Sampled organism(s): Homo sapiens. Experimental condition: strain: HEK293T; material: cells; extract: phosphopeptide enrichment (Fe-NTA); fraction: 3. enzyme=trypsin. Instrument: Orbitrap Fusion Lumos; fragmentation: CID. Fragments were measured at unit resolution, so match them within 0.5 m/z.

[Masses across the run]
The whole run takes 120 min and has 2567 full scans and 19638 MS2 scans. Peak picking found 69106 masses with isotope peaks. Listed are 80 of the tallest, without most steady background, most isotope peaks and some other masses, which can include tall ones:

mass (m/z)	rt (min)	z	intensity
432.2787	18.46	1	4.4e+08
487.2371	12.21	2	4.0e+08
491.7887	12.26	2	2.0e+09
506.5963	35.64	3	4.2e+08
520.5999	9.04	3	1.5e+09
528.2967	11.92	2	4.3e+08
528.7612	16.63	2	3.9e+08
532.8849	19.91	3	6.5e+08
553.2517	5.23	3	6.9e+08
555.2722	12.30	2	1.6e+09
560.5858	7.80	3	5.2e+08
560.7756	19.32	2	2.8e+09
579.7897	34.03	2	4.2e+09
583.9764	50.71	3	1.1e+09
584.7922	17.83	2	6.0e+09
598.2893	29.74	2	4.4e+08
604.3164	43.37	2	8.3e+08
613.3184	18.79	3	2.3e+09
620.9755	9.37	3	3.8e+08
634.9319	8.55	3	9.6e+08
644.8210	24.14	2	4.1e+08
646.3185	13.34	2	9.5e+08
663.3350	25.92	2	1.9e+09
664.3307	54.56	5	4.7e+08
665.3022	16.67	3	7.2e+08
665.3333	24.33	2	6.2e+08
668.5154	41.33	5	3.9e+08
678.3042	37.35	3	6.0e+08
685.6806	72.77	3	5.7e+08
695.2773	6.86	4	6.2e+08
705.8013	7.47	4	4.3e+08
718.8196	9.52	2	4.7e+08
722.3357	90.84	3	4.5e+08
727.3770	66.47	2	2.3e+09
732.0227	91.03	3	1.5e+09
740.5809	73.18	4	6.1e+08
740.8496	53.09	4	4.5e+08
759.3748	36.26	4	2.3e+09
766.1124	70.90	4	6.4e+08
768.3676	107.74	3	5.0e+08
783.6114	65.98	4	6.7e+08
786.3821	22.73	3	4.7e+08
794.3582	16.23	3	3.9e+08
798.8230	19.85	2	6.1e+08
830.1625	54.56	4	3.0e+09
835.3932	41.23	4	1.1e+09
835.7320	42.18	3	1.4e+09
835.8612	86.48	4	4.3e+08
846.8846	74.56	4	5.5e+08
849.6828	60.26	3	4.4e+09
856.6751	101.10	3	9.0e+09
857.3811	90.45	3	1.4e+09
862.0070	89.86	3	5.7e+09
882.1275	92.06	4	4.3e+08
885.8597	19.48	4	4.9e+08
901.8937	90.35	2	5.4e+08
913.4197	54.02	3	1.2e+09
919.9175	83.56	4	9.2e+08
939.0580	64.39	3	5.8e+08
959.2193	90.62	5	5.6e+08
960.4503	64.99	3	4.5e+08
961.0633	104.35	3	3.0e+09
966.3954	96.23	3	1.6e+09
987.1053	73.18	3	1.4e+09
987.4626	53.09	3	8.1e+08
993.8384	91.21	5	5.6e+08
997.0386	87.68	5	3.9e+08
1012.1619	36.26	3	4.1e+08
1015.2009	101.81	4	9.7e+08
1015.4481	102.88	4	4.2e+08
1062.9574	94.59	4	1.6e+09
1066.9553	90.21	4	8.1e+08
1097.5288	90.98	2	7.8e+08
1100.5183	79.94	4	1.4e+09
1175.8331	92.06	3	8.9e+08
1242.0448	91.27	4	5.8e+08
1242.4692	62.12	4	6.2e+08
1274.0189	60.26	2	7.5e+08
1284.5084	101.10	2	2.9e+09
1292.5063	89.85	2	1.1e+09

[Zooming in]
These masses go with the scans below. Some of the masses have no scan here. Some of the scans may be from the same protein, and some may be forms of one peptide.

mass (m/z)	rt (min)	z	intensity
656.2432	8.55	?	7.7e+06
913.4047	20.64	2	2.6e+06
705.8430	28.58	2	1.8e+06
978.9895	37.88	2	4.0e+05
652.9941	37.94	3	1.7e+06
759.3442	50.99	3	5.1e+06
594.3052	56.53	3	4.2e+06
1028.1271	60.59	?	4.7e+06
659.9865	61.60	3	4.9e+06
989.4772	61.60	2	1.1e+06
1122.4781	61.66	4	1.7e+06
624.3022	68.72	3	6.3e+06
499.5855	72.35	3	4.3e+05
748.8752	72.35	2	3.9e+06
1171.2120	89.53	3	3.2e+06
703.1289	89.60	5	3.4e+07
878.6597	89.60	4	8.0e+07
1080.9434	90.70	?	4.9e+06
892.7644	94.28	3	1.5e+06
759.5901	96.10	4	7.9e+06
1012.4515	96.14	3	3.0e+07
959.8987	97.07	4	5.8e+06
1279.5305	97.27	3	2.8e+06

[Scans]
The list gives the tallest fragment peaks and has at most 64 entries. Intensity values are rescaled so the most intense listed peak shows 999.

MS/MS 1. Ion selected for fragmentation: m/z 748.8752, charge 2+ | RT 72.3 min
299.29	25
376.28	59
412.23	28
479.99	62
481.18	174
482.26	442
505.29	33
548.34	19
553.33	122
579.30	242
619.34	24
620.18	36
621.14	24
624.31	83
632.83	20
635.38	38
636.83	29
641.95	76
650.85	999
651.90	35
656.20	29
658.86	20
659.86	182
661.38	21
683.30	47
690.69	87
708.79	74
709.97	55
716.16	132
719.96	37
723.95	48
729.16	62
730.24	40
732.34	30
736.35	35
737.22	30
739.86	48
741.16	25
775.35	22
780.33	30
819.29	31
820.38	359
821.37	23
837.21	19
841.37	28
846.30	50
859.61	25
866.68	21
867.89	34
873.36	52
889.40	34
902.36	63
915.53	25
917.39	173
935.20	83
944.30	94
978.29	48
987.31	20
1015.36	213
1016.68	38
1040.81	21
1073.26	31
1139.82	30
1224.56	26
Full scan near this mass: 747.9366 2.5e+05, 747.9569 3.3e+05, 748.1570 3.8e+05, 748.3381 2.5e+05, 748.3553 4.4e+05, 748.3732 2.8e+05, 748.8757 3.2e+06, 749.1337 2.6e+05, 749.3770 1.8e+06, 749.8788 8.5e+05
Rank 1: (tmt)-S(ph)LS(ph)PVAAPPLR
P(correct): 99%
Close rivals: none
From: Putative RNA-binding protein 15B (RBM15B, Q8NDT2)
Peaks accounted for:
412.23: b2-H3PO4
482.26: y4
553.33: y5
579.30: b3-H3PO4
624.31: y6
739.86: precursor-H2O 2+
775.35: b5-H3PO4
820.38: y8
821.37: y8 isotope
846.30: b6-H3PO4
873.36: b5
889.40: y9-H3PO4
917.39: b7-H3PO4
944.30: b6
1015.36: b7
1224.56: b10-H3PO4

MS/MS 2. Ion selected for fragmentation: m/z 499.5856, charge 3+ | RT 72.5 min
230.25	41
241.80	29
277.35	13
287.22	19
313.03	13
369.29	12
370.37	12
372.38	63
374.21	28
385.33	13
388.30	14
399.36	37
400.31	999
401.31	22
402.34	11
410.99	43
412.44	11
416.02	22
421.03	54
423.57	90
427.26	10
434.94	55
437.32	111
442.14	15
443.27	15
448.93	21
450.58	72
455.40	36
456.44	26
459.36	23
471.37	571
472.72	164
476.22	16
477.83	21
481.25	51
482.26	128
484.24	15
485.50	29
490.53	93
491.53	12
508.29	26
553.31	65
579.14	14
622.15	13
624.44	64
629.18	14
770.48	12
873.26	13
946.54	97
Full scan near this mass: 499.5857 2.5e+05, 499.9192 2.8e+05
The same neutral mass as scan 1, at another charge and at about the same time. The peaks in common include scan 1's y4, y5 and y6.
Rank 1: (tmt)-S(ph)LS(ph)PVAAPPLR
P(correct): 90%
Close rivals: none
From: Putative RNA-binding protein 15B (RBM15B, Q8NDT2)
Peaks accounted for:
241.80: y4 2+
410.99: y8 2+
423.57: b6-H3PO4 2+
437.32: b5 2+
459.36: b7-H3PO4 2+
472.72: b6 2+
482.26: y4
553.31: y5
624.44: y6

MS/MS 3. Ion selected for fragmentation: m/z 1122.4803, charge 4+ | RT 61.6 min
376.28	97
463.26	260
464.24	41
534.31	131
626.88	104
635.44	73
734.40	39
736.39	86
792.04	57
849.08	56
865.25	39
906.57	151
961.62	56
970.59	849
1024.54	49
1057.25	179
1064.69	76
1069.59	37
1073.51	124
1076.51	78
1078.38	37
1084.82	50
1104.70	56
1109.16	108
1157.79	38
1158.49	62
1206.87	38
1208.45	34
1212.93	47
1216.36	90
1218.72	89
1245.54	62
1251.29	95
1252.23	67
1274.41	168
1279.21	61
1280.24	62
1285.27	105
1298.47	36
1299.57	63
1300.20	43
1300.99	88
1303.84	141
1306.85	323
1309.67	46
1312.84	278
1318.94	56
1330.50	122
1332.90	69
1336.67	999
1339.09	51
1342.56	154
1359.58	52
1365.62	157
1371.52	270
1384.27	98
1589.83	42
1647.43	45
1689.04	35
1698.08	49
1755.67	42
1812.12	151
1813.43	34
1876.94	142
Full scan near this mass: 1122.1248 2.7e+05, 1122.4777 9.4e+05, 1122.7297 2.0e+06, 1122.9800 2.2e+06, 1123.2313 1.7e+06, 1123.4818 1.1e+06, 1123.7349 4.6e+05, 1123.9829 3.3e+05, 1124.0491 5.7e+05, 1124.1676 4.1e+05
Rank 1: (tmt)-TINNQHSVESQDNDQPDYDS(ph)VAS(ph)DEDTDLETTASK(tmt)
P(correct): 80%
Close rivals: (tmt)-TINNQHSVESQDNDQPDY(ph)DS(ph)VASDEDTDLETTASK(tmt) (5%)
From: ARF GTPase-activating protein GIT2 (GIT2, Q14161)
Peaks accounted for under the best match:
376.28: y1
463.26: y2
464.24: y2 isotope
534.31: y3
626.88: b9 2+
635.44: y4
734.40: b11 2+
736.39: y5
792.04: b12 2+
849.08: b13 2+
906.57: b14 2+
970.59: b15 2+
1024.54: b7
1274.41: y20 2+
1309.67: y10
1384.27: b22 2+
1589.83: b25 2+
1647.43: b26 2+
1812.12: b29 2+ or b14

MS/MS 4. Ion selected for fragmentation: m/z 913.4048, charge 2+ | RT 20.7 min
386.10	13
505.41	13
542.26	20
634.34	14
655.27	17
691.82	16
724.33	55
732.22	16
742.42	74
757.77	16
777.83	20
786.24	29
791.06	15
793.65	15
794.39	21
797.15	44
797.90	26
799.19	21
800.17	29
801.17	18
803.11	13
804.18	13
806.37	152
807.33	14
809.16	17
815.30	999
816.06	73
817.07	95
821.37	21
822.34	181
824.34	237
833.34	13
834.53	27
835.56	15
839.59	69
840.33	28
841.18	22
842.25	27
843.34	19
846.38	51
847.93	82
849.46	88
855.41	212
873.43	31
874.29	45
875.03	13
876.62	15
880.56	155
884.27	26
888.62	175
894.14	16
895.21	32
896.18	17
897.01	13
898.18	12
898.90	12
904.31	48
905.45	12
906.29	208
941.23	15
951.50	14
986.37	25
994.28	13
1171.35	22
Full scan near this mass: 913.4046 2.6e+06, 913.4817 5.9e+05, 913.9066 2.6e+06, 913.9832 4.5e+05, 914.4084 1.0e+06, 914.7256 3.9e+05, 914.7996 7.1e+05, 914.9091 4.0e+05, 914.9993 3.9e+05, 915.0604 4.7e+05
Rank 1: (tmt)-RSS(ph)LSPPS(ph)SAYER
P(correct): 20%
Close rivals: (tmt)-RS(ph)SLSPPS(ph)SAYER (20%); (tmt)-RSS(ph)LSPPSS(ph)AYER (20%); (tmt)-RS(ph)SLSPPSS(ph)AYER (20%)
From: Histone-lysine N-methyltransferase SETD2 (SETD2, Q9BYW2), if the peptide is right
Peaks accounted for under the best match:
542.26: b3-H3PO4
742.42: b5-H3PO4
822.34: b5-H2O
839.59: b6-H3PO4
840.33: b5
888.62: y8-H3PO4
986.37: y8

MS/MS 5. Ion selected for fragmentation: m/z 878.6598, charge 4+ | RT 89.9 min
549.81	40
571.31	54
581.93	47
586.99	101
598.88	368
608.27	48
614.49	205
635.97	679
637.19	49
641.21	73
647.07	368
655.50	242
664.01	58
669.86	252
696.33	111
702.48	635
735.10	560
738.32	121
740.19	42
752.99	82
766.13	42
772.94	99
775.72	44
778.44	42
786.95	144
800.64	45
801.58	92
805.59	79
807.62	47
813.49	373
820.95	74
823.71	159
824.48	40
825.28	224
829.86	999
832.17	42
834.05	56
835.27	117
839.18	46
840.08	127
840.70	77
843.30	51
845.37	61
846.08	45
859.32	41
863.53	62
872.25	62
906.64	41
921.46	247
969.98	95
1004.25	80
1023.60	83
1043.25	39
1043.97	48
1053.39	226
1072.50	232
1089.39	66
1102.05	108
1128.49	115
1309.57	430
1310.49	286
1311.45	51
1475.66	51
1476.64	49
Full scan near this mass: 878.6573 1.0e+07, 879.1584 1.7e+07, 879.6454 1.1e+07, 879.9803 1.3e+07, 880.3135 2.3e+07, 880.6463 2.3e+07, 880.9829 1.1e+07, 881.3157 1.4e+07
Rank 1: (tmt)-EVHDELEDLPS(ph)PPPPLS(ph)PPPTTS(ph)PHK(tmt)
P(correct): 80%
Close rivals: (tmt)-EVHDELEDLPS(ph)PPPPLS(ph)PPPTT(ph)SPHK(tmt) (5%)
From: Gephyrin (GPHN, Q9NQX3)
Peaks accounted for under the best match:
586.99: y9-H3PO4 2+
598.88: b8 2+
635.97: y9 2+
647.07: y15 3+
655.50: b9 2+
702.48: y17-H3PO4 3+ or y16 3+
735.10: y17 3+
738.32: b11-H3PO4 2+
772.94: y18 3+
786.95: b12-H3PO4 2+
835.27: b13-H3PO4 2+
921.46: y14 2+
969.98: y15 2+
1072.50: b17-H3PO4 2+
1102.05: y17 2+
1309.57: b9
1310.49: b9 isotope
1475.66: b11-H3PO4
1476.64: b11-H3PO4 isotope

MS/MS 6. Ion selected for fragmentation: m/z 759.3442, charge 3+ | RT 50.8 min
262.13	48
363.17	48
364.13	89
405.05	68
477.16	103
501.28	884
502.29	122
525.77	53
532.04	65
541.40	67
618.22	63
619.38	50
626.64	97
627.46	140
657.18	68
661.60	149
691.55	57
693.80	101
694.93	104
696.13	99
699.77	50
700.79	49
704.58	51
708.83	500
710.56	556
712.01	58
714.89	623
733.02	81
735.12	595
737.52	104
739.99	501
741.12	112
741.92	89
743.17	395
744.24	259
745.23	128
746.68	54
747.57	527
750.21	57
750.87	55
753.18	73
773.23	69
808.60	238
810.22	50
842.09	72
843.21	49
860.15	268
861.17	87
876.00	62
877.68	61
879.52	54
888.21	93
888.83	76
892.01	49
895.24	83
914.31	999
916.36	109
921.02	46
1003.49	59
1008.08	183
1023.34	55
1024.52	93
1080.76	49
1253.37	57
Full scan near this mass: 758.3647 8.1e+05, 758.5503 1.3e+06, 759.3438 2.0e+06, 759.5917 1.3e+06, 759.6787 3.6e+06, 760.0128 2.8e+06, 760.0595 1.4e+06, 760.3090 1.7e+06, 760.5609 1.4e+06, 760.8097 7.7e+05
Rank 1: (tmt)-TAVPPLSEGDGYSS(ph)ENTSR
P(correct): 65%
Close rivals: (tmt)-TAVPPLSEGDGYS(ph)SENTSR (25%); (tmt)-TAVPPLSEGDGYSSENT(ph)SR (5%)
From: Histone-lysine N-methyltransferase SETD2 (SETD2, Q9BYW2)
Peaks accounted for under the best match:
262.13: y2
363.17: y3
477.16: y4
501.28: b3
502.29: b3 isotope
541.40: b9 2+
626.64: y11 2+
627.46: b11 2+
699.77: b12-H2O 2+
708.83: b12 2+
735.12: y13 2+
743.17: b13-H2O 2+
773.23: y6
808.60: b6
860.15: y7
861.17: y7 isotope
888.21: y16 2+
895.24: b7
1008.08: b17 2+
1023.34: y8
1024.52: b8

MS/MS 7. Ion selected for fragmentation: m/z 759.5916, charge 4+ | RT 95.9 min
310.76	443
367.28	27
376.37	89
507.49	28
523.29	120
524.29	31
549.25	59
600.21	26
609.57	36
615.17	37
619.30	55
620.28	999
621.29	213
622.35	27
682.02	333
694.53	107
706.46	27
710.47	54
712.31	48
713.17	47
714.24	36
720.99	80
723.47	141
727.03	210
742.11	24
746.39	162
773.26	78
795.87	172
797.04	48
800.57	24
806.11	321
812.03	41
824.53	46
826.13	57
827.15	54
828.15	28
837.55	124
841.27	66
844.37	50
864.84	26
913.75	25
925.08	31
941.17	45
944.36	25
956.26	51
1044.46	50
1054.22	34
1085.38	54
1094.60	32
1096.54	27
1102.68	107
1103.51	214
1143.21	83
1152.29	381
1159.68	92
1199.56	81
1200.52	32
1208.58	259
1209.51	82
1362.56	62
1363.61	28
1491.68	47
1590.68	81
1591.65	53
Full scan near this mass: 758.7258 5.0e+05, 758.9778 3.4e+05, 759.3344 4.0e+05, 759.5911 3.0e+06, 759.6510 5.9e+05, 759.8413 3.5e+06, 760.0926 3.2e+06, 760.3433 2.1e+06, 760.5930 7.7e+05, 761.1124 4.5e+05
Rank 1: (tmt)-YGVYEDENYEVGS(ph)DDEEIPFK(tmt)
P(correct): 99%
Close rivals: none
From: E3 ubiquitin-protein ligase RNF113A (RNF113A, O15541)
Peaks accounted for:
310.76: y3 2+
367.28: y4 2+
376.37: y1
523.29: y2
524.29: y2 isotope
549.25: b3
620.28: y3
621.29: y3 isotope
682.02: b9 2+
694.53: b4-H2O or y9 2+
712.31: b4
723.47: y10 2+
746.39: b10 2+
795.87: b11 2+
824.53: b12 2+
837.55: y12 2+
841.27: b5
1085.38: b7
1102.68: b17-H3PO4 2+
1143.21: b17-H2O 2+
1152.29: b17 2+
1159.68: b18-H3PO4 2+
1199.56: b8
1200.52: b8 isotope
1208.58: b18 2+
1362.56: b9
1363.61: b9 isotope
1491.68: b10
1590.68: b11
1591.65: b11 isotope

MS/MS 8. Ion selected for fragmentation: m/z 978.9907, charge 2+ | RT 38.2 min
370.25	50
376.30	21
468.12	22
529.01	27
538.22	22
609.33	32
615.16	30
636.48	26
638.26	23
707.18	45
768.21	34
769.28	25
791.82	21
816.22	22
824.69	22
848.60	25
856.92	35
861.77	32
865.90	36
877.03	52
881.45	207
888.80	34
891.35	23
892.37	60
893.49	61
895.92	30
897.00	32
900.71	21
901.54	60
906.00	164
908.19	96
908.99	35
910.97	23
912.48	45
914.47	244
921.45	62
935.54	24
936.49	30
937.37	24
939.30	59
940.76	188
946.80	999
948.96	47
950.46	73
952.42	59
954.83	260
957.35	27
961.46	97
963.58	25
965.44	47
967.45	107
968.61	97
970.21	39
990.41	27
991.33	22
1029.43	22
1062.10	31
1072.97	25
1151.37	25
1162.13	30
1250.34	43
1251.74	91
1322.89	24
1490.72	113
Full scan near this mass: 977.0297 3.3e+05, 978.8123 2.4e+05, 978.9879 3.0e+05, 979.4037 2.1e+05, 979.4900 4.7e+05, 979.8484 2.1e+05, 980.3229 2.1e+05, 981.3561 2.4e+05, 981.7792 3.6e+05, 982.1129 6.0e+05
Rank 1: (tmt)-AS(ph)PAAPADGAAPAQPSIR
P(correct): 90%
Close rivals: none
From: Calmodulin-regulated spectrin-associated protein 3 (CAMSAP3, Q9P1Y5)
Peaks accounted for:
370.25: b2-H3PO4
468.12: b2
538.22: b4-H3PO4
609.33: b5-H3PO4
636.48: b4
893.49: y9-NH3
950.46: y10-NH3
967.45: y10
990.41: b8
1029.43: b9-H2O

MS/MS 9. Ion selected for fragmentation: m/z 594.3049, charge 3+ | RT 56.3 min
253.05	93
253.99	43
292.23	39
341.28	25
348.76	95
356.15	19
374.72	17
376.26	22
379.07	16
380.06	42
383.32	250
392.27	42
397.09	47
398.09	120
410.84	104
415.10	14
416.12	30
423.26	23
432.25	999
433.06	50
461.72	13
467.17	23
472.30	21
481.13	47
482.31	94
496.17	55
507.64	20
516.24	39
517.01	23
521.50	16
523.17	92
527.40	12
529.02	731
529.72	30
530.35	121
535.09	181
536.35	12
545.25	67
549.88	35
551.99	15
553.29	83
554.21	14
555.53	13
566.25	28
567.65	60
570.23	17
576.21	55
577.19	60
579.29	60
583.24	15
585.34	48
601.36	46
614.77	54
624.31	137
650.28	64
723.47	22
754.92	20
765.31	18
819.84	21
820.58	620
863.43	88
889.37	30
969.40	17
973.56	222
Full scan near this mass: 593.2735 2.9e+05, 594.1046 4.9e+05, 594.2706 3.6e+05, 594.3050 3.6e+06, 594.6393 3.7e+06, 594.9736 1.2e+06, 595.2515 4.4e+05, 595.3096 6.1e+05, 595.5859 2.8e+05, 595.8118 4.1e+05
Relative to scan 1, this peptide measures about 284.16 Da heavier. Shared peaks include that scan's y4, y5, y6 and y8.
Rank 1: (tmt)-QRS(ph)LS(ph)PVAAPPLR
P(correct): 99%
Close rivals: none
From: Putative RNA-binding protein 15B (RBM15B, Q8NDT2)
Peaks accounted for:
292.23: b3-H3PO4 2+
341.28: b3 2+
348.76: b4-H3PO4 2+
398.09: b4 2+
410.84: y8 2+
432.25: b5-H3PO4 2+
482.31: y4
529.72: b6 2+
553.29: y5
554.21: y5 isotope
579.29: b7 2+
585.34: y11-H3PO4 2+
601.36: b9-H3PO4 2+
614.77: b8 2+
624.31: y6
723.47: y7
754.92: b12-H3PO4 2+
820.58: y8
863.43: b5-H3PO4

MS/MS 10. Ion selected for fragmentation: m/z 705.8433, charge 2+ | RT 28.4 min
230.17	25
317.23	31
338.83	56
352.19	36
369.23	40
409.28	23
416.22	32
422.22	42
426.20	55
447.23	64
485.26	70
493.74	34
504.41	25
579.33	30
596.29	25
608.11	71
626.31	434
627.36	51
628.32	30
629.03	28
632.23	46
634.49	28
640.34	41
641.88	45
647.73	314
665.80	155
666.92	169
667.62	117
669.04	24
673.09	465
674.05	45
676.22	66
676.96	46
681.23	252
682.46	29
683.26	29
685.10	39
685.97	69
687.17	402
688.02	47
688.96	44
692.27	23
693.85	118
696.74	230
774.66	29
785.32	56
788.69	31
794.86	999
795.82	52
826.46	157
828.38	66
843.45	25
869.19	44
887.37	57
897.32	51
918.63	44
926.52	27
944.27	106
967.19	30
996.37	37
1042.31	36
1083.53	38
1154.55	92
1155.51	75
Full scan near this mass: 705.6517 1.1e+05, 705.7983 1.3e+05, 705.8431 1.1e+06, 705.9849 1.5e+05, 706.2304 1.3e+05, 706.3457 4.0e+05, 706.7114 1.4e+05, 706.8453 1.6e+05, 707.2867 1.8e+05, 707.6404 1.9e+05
Rank 1: (tmt)-SVS(ph)SDSLGPPR
P(correct): 95%
Close rivals: none
From: Calmodulin-regulated spectrin-associated protein 3 (CAMSAP3, Q9P1Y5)
Peaks accounted for:
317.23: b1
352.19: y3-NH3
369.23: y3
409.28: y4-NH3
416.22: b2
426.20: y4
485.26: b3-H3PO4
626.31: y6
627.36: y6 isotope
687.17: b5-H3PO4
688.02: b5-H3PO4 isotope
696.74: precursor-H2O 2+
785.32: b5
828.38: y8
887.37: b7-H3PO4
897.32: y9-H3PO4
944.27: b8-H3PO4
996.37: y10-H3PO4
1042.31: b8

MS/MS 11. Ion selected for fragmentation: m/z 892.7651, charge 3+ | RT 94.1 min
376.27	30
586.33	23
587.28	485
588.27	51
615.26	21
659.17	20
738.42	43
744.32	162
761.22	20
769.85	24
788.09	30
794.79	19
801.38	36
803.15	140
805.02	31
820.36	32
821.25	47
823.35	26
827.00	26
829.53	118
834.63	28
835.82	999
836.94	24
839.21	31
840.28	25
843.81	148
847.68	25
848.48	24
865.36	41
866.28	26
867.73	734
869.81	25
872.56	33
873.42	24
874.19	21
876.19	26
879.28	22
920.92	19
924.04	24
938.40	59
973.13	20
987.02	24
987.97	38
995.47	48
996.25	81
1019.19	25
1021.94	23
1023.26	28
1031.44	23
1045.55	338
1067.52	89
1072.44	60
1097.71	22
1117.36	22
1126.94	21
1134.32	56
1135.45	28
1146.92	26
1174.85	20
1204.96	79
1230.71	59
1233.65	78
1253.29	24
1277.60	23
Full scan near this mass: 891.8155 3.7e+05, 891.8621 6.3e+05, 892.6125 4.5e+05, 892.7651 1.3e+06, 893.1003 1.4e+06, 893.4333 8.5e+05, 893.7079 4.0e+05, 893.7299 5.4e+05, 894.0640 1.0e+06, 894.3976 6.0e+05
Rank 1: (tmt)-QQEELPIYSS(ph)DFEDVPNK(tmt)
P(correct): 60%
Close rivals: (tmt)-QQEELPIYS(ph)SDFEDVPNK(tmt) (25%)
From: Histone-lysine N-methyltransferase SETD2 (SETD2, Q9BYW2)
Peaks accounted for under the best match:
376.27: y1
587.28: y3
588.27: y3 isotope
615.26: b3
744.32: b4
801.38: y5
829.53: a5
938.40: b13 2+
996.25: b14 2+ or b15-H3PO4 2+
1031.44: y15 2+
1045.55: b15 2+
1067.52: b7
1230.71: b8

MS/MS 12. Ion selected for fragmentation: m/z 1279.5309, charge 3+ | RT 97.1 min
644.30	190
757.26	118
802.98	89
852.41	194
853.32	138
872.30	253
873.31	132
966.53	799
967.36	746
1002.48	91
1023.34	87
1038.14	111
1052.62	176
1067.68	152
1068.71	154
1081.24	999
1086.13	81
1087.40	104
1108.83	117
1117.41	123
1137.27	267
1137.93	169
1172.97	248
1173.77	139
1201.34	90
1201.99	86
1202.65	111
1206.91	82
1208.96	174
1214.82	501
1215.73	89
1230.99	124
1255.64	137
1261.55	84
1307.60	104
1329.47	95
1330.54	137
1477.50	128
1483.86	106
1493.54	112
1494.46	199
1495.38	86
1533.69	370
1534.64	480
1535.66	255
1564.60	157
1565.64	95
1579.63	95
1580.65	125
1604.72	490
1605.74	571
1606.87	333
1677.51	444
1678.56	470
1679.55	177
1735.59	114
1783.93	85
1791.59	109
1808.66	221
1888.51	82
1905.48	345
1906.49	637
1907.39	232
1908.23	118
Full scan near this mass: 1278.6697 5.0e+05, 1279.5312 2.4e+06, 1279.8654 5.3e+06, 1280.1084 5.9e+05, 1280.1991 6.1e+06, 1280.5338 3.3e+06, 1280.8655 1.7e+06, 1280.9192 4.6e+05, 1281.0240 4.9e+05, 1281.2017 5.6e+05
Rank 1: (tmt)-AAQQDS(ph)DS(ph)DGEALGGNPMVAGFQDDVDLEDQPR
P(correct): 90%
Close rivals: none
From: Rab-like protein 6 (RABL6, Q3YEC7)
Peaks accounted for:
644.30: y5
757.26: y6
802.98: y14 2+
852.41: y15 2+
872.30: y7
873.31: y7 isotope
966.53: y17 2+
1023.34: y18 2+
1117.41: b19 2+
1137.27: y21 2+
1172.97: y22 2+
1201.34: y10
1329.47: y11
1493.54: b11
1533.69: y13
1564.60: b12
1565.64: b12 isotope
1579.63: b13-H3PO4
1604.72: y14
1677.51: b13
1678.56: b13 isotope
1791.59: b15
1905.48: b16

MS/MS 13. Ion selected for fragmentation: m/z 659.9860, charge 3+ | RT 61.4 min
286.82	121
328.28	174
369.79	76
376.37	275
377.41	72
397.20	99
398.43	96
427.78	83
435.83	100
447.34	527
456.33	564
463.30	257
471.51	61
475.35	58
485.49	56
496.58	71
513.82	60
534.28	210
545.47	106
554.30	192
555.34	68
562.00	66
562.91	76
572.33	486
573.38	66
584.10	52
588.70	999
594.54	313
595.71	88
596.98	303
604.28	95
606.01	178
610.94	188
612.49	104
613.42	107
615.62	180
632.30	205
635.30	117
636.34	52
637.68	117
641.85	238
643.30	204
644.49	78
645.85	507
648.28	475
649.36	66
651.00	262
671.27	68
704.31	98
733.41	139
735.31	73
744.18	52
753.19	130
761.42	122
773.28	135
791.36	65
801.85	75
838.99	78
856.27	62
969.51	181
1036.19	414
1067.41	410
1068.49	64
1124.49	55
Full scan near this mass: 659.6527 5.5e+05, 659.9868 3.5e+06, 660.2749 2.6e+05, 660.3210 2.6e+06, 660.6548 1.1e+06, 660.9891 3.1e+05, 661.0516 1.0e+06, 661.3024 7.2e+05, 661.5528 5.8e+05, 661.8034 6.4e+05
Rank 1: (tmt)-S(ph)PPLS(ph)PVGTT(ph)PVK(tmt)
P(correct): 95%
Close rivals: none
From: Ashwin (C2orf49, Q9BVC5)
Peaks accounted for:
286.82: y3 2+
328.28: y4-H3PO4 2+
376.37: y1
377.41: y1 isotope
397.20: b1
427.78: y5 2+
435.83: b6-H3PO4 2+
447.34: y6-H2O 2+
456.33: y6 2+
475.35: y2
485.49: b7-H3PO4 2+
513.82: b8-H3PO4 2+
534.28: b7 2+
545.47: y8-H2O 2+
554.30: y8 2+ or y3-H2O
562.91: b8 2+
572.33: y3
573.38: y3 isotope
588.70: y9-H3PO4 2+
604.28: b9-H2O 2+
613.42: b9 2+
637.68: y9 2+
704.31: b4
735.31: y4-H2O
753.19: y4 or b12-H3PO4 2+
773.28: b5-H3PO4
791.36: y12 2+
801.85: b12 2+
969.51: b7-H3PO4
1067.41: b7
1068.49: b7 isotope
1124.49: b8

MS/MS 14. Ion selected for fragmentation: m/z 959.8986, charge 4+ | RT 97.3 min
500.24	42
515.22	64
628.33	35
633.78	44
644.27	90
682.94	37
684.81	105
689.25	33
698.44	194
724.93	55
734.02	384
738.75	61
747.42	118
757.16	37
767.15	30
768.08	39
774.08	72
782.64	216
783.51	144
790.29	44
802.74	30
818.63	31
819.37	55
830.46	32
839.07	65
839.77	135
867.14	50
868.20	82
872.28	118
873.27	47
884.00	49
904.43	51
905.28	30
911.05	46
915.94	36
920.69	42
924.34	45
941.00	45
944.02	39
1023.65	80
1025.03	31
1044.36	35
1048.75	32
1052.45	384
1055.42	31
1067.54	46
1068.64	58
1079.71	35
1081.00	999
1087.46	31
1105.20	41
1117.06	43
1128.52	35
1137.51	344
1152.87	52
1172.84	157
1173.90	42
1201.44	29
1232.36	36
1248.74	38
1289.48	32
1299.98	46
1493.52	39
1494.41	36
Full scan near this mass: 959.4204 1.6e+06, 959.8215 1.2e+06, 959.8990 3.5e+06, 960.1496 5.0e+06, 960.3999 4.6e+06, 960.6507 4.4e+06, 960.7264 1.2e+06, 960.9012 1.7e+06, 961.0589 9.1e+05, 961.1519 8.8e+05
Same neutral mass as scan 12, in a different charge state and at about the same time. Recurring here: scan 12's b11, b19 2+, y5, y7, y10, y18 2+, y21 2+ and y22 2+.
Rank 1: (tmt)-AAQQDS(ph)DS(ph)DGEALGGNPMVAGFQDDVDLEDQPR
P(correct): 90%
Close rivals: none
From: Rab-like protein 6 (RABL6, Q3YEC7)
Peaks accounted for:
500.24: b3
515.22: y4
628.33: b4
644.27: y5
698.44: b11-H3PO4 2+
734.02: b12-H3PO4 2+
747.42: b11 2+
782.64: b12 2+
839.77: b13 2+
868.20: b14 2+
872.28: y7
873.27: y7 isotope
904.43: b16-H3PO4 2+
1023.65: y18 2+
1052.45: y19 2+
1117.06: b19 2+
1137.51: y21 2+
1172.84: y22 2+
1201.44: y10
1289.48: b9-H2O
1493.52: b11
1494.41: b11 isotope

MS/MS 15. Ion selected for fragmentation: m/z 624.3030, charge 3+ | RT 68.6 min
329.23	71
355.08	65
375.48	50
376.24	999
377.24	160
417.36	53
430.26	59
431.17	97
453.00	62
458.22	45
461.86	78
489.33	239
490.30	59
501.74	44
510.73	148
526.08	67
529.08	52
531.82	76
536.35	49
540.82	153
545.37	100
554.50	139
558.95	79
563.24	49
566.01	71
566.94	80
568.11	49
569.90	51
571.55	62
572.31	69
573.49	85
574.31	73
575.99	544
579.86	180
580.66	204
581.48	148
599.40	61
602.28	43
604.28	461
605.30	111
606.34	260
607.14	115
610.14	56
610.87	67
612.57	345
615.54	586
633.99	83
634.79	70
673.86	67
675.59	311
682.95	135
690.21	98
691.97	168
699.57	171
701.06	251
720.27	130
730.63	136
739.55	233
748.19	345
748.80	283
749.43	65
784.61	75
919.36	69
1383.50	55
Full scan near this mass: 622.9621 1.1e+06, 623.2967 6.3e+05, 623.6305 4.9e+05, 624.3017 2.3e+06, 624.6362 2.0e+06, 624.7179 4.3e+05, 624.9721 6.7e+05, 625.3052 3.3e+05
Rank 1: (ac)-SSSS(ph)PTGQIASAADIK(tmt)
P(correct): 55%
Close rivals: (ac)-S(ph)SSSPTGQIASAADIK(tmt) (15%); (ac)-SS(ph)SSPTGQIASAADIK(tmt) (15%); (ac)-SSS(ph)SPTGQIASAADIK(tmt) (10%)
From: Homeobox protein SIX4 (SIX4, Q9UIU6)
Peaks accounted for under the best match:
376.24: y1
377.24: y1 isotope
417.36: y6 2+
489.33: y2
490.30: y2 isotope
510.73: b10-H2O 2+
554.50: b11-H2O 2+
563.24: b11 2+
573.49: y9 2+
604.28: y3
605.30: y3 isotope
675.59: y4
682.95: b14-H2O 2+
691.97: b14 2+ or y12-H2O 2+
699.57: b15-H3PO4 2+
701.06: y12 2+
739.55: b15-H2O 2+
748.19: b15 2+
784.61: y13 2+

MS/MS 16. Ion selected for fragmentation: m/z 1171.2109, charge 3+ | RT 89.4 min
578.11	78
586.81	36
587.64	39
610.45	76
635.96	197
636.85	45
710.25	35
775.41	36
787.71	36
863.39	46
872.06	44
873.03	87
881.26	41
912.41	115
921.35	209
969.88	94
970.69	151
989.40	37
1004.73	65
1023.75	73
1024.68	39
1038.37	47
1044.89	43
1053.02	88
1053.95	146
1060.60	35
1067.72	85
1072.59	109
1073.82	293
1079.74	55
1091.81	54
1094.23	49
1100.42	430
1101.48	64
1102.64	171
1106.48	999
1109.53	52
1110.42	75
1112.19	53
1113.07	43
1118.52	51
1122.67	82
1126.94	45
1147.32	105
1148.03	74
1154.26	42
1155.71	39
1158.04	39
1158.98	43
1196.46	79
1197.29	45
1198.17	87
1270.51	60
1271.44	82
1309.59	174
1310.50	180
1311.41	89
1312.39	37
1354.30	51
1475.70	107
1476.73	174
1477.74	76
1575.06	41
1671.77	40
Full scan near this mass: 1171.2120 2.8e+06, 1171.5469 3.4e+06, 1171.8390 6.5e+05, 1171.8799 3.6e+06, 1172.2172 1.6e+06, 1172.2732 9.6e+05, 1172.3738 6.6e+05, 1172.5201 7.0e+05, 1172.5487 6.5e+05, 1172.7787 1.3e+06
Rank 1: (tmt)-EVHDELEDLPS(ph)PPPPLS(ph)PPPTTS(ph)PHK(tmt)
P(correct): 85%
Close rivals: (tmt)-EVHDELEDLPS(ph)PPPPLS(ph)PPPTT(ph)SPHK(tmt) (5%); (tmt)-EVHDELEDLPS(ph)PPPPLS(ph)PPPT(ph)TSPHK(tmt) (5%)
From: Gephyrin (GPHN, Q9NQX3)
Peaks accounted for under the best match:
586.81: y9-H3PO4 2+
610.45: y3
635.96: y9 2+
710.25: b4
775.41: y12-H3PO4 2+
873.03: y13 2+
912.41: y14-H2O 2+
921.35: y14 2+ or y15-H3PO4 2+
969.88: y15 2+
989.40: b16-H3PO4 2+
1004.73: y16-H3PO4 2+
1053.02: y17-H3PO4 2+
1053.95: y16 2+
1072.59: b17-H3PO4 2+
1109.53: y18-H3PO4 2+
1196.46: b8
1197.29: b8 isotope
1270.51: y9
1309.59: b9
1310.50: b9 isotope
1475.70: b11-H3PO4

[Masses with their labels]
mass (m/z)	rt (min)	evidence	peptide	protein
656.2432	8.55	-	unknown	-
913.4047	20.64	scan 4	(tmt)-RSS(ph)LSPPS(ph)SAYER (only a guess)	SETD2, if the peptide is right
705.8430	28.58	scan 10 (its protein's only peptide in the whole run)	(tmt)-SVS(ph)SDSLGPPR	CAMSAP3 (rests on one peptide)
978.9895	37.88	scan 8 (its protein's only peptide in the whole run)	(tmt)-AS(ph)PAAPADGAAPAQPSIR	CAMSAP3 (rests on one peptide)
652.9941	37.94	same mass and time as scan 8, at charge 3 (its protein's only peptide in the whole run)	(tmt)-AS(ph)PAAPADGAAPAQPSIR	CAMSAP3 (rests on one peptide)
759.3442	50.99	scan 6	(tmt)-TAVPPLSEGDGYSS(ph)ENTSR (site uncertain)	SETD2
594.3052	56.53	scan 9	(tmt)-QRS(ph)LS(ph)PVAAPPLR	RBM15B
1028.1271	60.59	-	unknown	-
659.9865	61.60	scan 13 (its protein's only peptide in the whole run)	(tmt)-S(ph)PPLS(ph)PVGTT(ph)PVK(tmt)	C2orf49 (rests on one peptide)
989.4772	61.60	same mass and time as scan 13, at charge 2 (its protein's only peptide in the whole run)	(tmt)-S(ph)PPLS(ph)PVGTT(ph)PVK(tmt)	C2orf49 (rests on one peptide)
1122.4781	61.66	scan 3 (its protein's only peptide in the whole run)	(tmt)-TINNQHSVESQDNDQPDYDS(ph)VAS(ph)DEDTDLETTASK(tmt) (site uncertain)	GIT2 (rests on one peptide)
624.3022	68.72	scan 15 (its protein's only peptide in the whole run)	(ac)-SSSS(ph)PTGQIASAADIK(tmt) (site uncertain)	SIX4 (rests on one peptide)
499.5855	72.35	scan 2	(tmt)-S(ph)LS(ph)PVAAPPLR	RBM15B
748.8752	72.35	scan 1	(tmt)-S(ph)LS(ph)PVAAPPLR	RBM15B
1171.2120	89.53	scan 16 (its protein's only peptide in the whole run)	(tmt)-EVHDELEDLPS(ph)PPPPLS(ph)PPPTTS(ph)PHK(tmt) (site uncertain)	GPHN (rests on one peptide)
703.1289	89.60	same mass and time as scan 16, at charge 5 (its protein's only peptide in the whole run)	(tmt)-EVHDELEDLPS(ph)PPPPLS(ph)PPPTTS(ph)PHK(tmt) (site uncertain)	GPHN (rests on one peptide)
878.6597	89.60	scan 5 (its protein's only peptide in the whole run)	(tmt)-EVHDELEDLPS(ph)PPPPLS(ph)PPPTTS(ph)PHK(tmt) (site uncertain)	GPHN (rests on one peptide)
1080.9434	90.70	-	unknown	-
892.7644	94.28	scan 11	(tmt)-QQEELPIYSS(ph)DFEDVPNK(tmt) (site uncertain)	SETD2
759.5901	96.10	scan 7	(tmt)-YGVYEDENYEVGS(ph)DDEEIPFK(tmt)	RNF113A
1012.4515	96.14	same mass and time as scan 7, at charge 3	(tmt)-YGVYEDENYEVGS(ph)DDEEIPFK(tmt)	RNF113A
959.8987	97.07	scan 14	(tmt)-AAQQDS(ph)DS(ph)DGEALGGNPMVAGFQDDVDLEDQPR	RABL6
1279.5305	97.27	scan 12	(tmt)-AAQQDS(ph)DS(ph)DGEALGGNPMVAGFQDDVDLEDQPR	RABL6

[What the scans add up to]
- Scans 1, 2 and 9: 2 peptides of Putative RNA-binding protein 15B (RBM15B, Q8NDT2). These scans cover residues 263-275 of its 890 residues.
- Scans 6 and 11: 2 peptides of Histone-lysine N-methyltransferase SETD2 (SETD2, Q9BYW2). These scans cover residues 1198-1215 and 1832-1850 of its 2564 residues. Scan 4 may belong here too.
- Scans 8 and 10: 2 peptides of Calmodulin-regulated spectrin-associated protein 3 (CAMSAP3, Q9P1Y5). These scans cover residues 192-209 and 429-439 of its 1249 residues.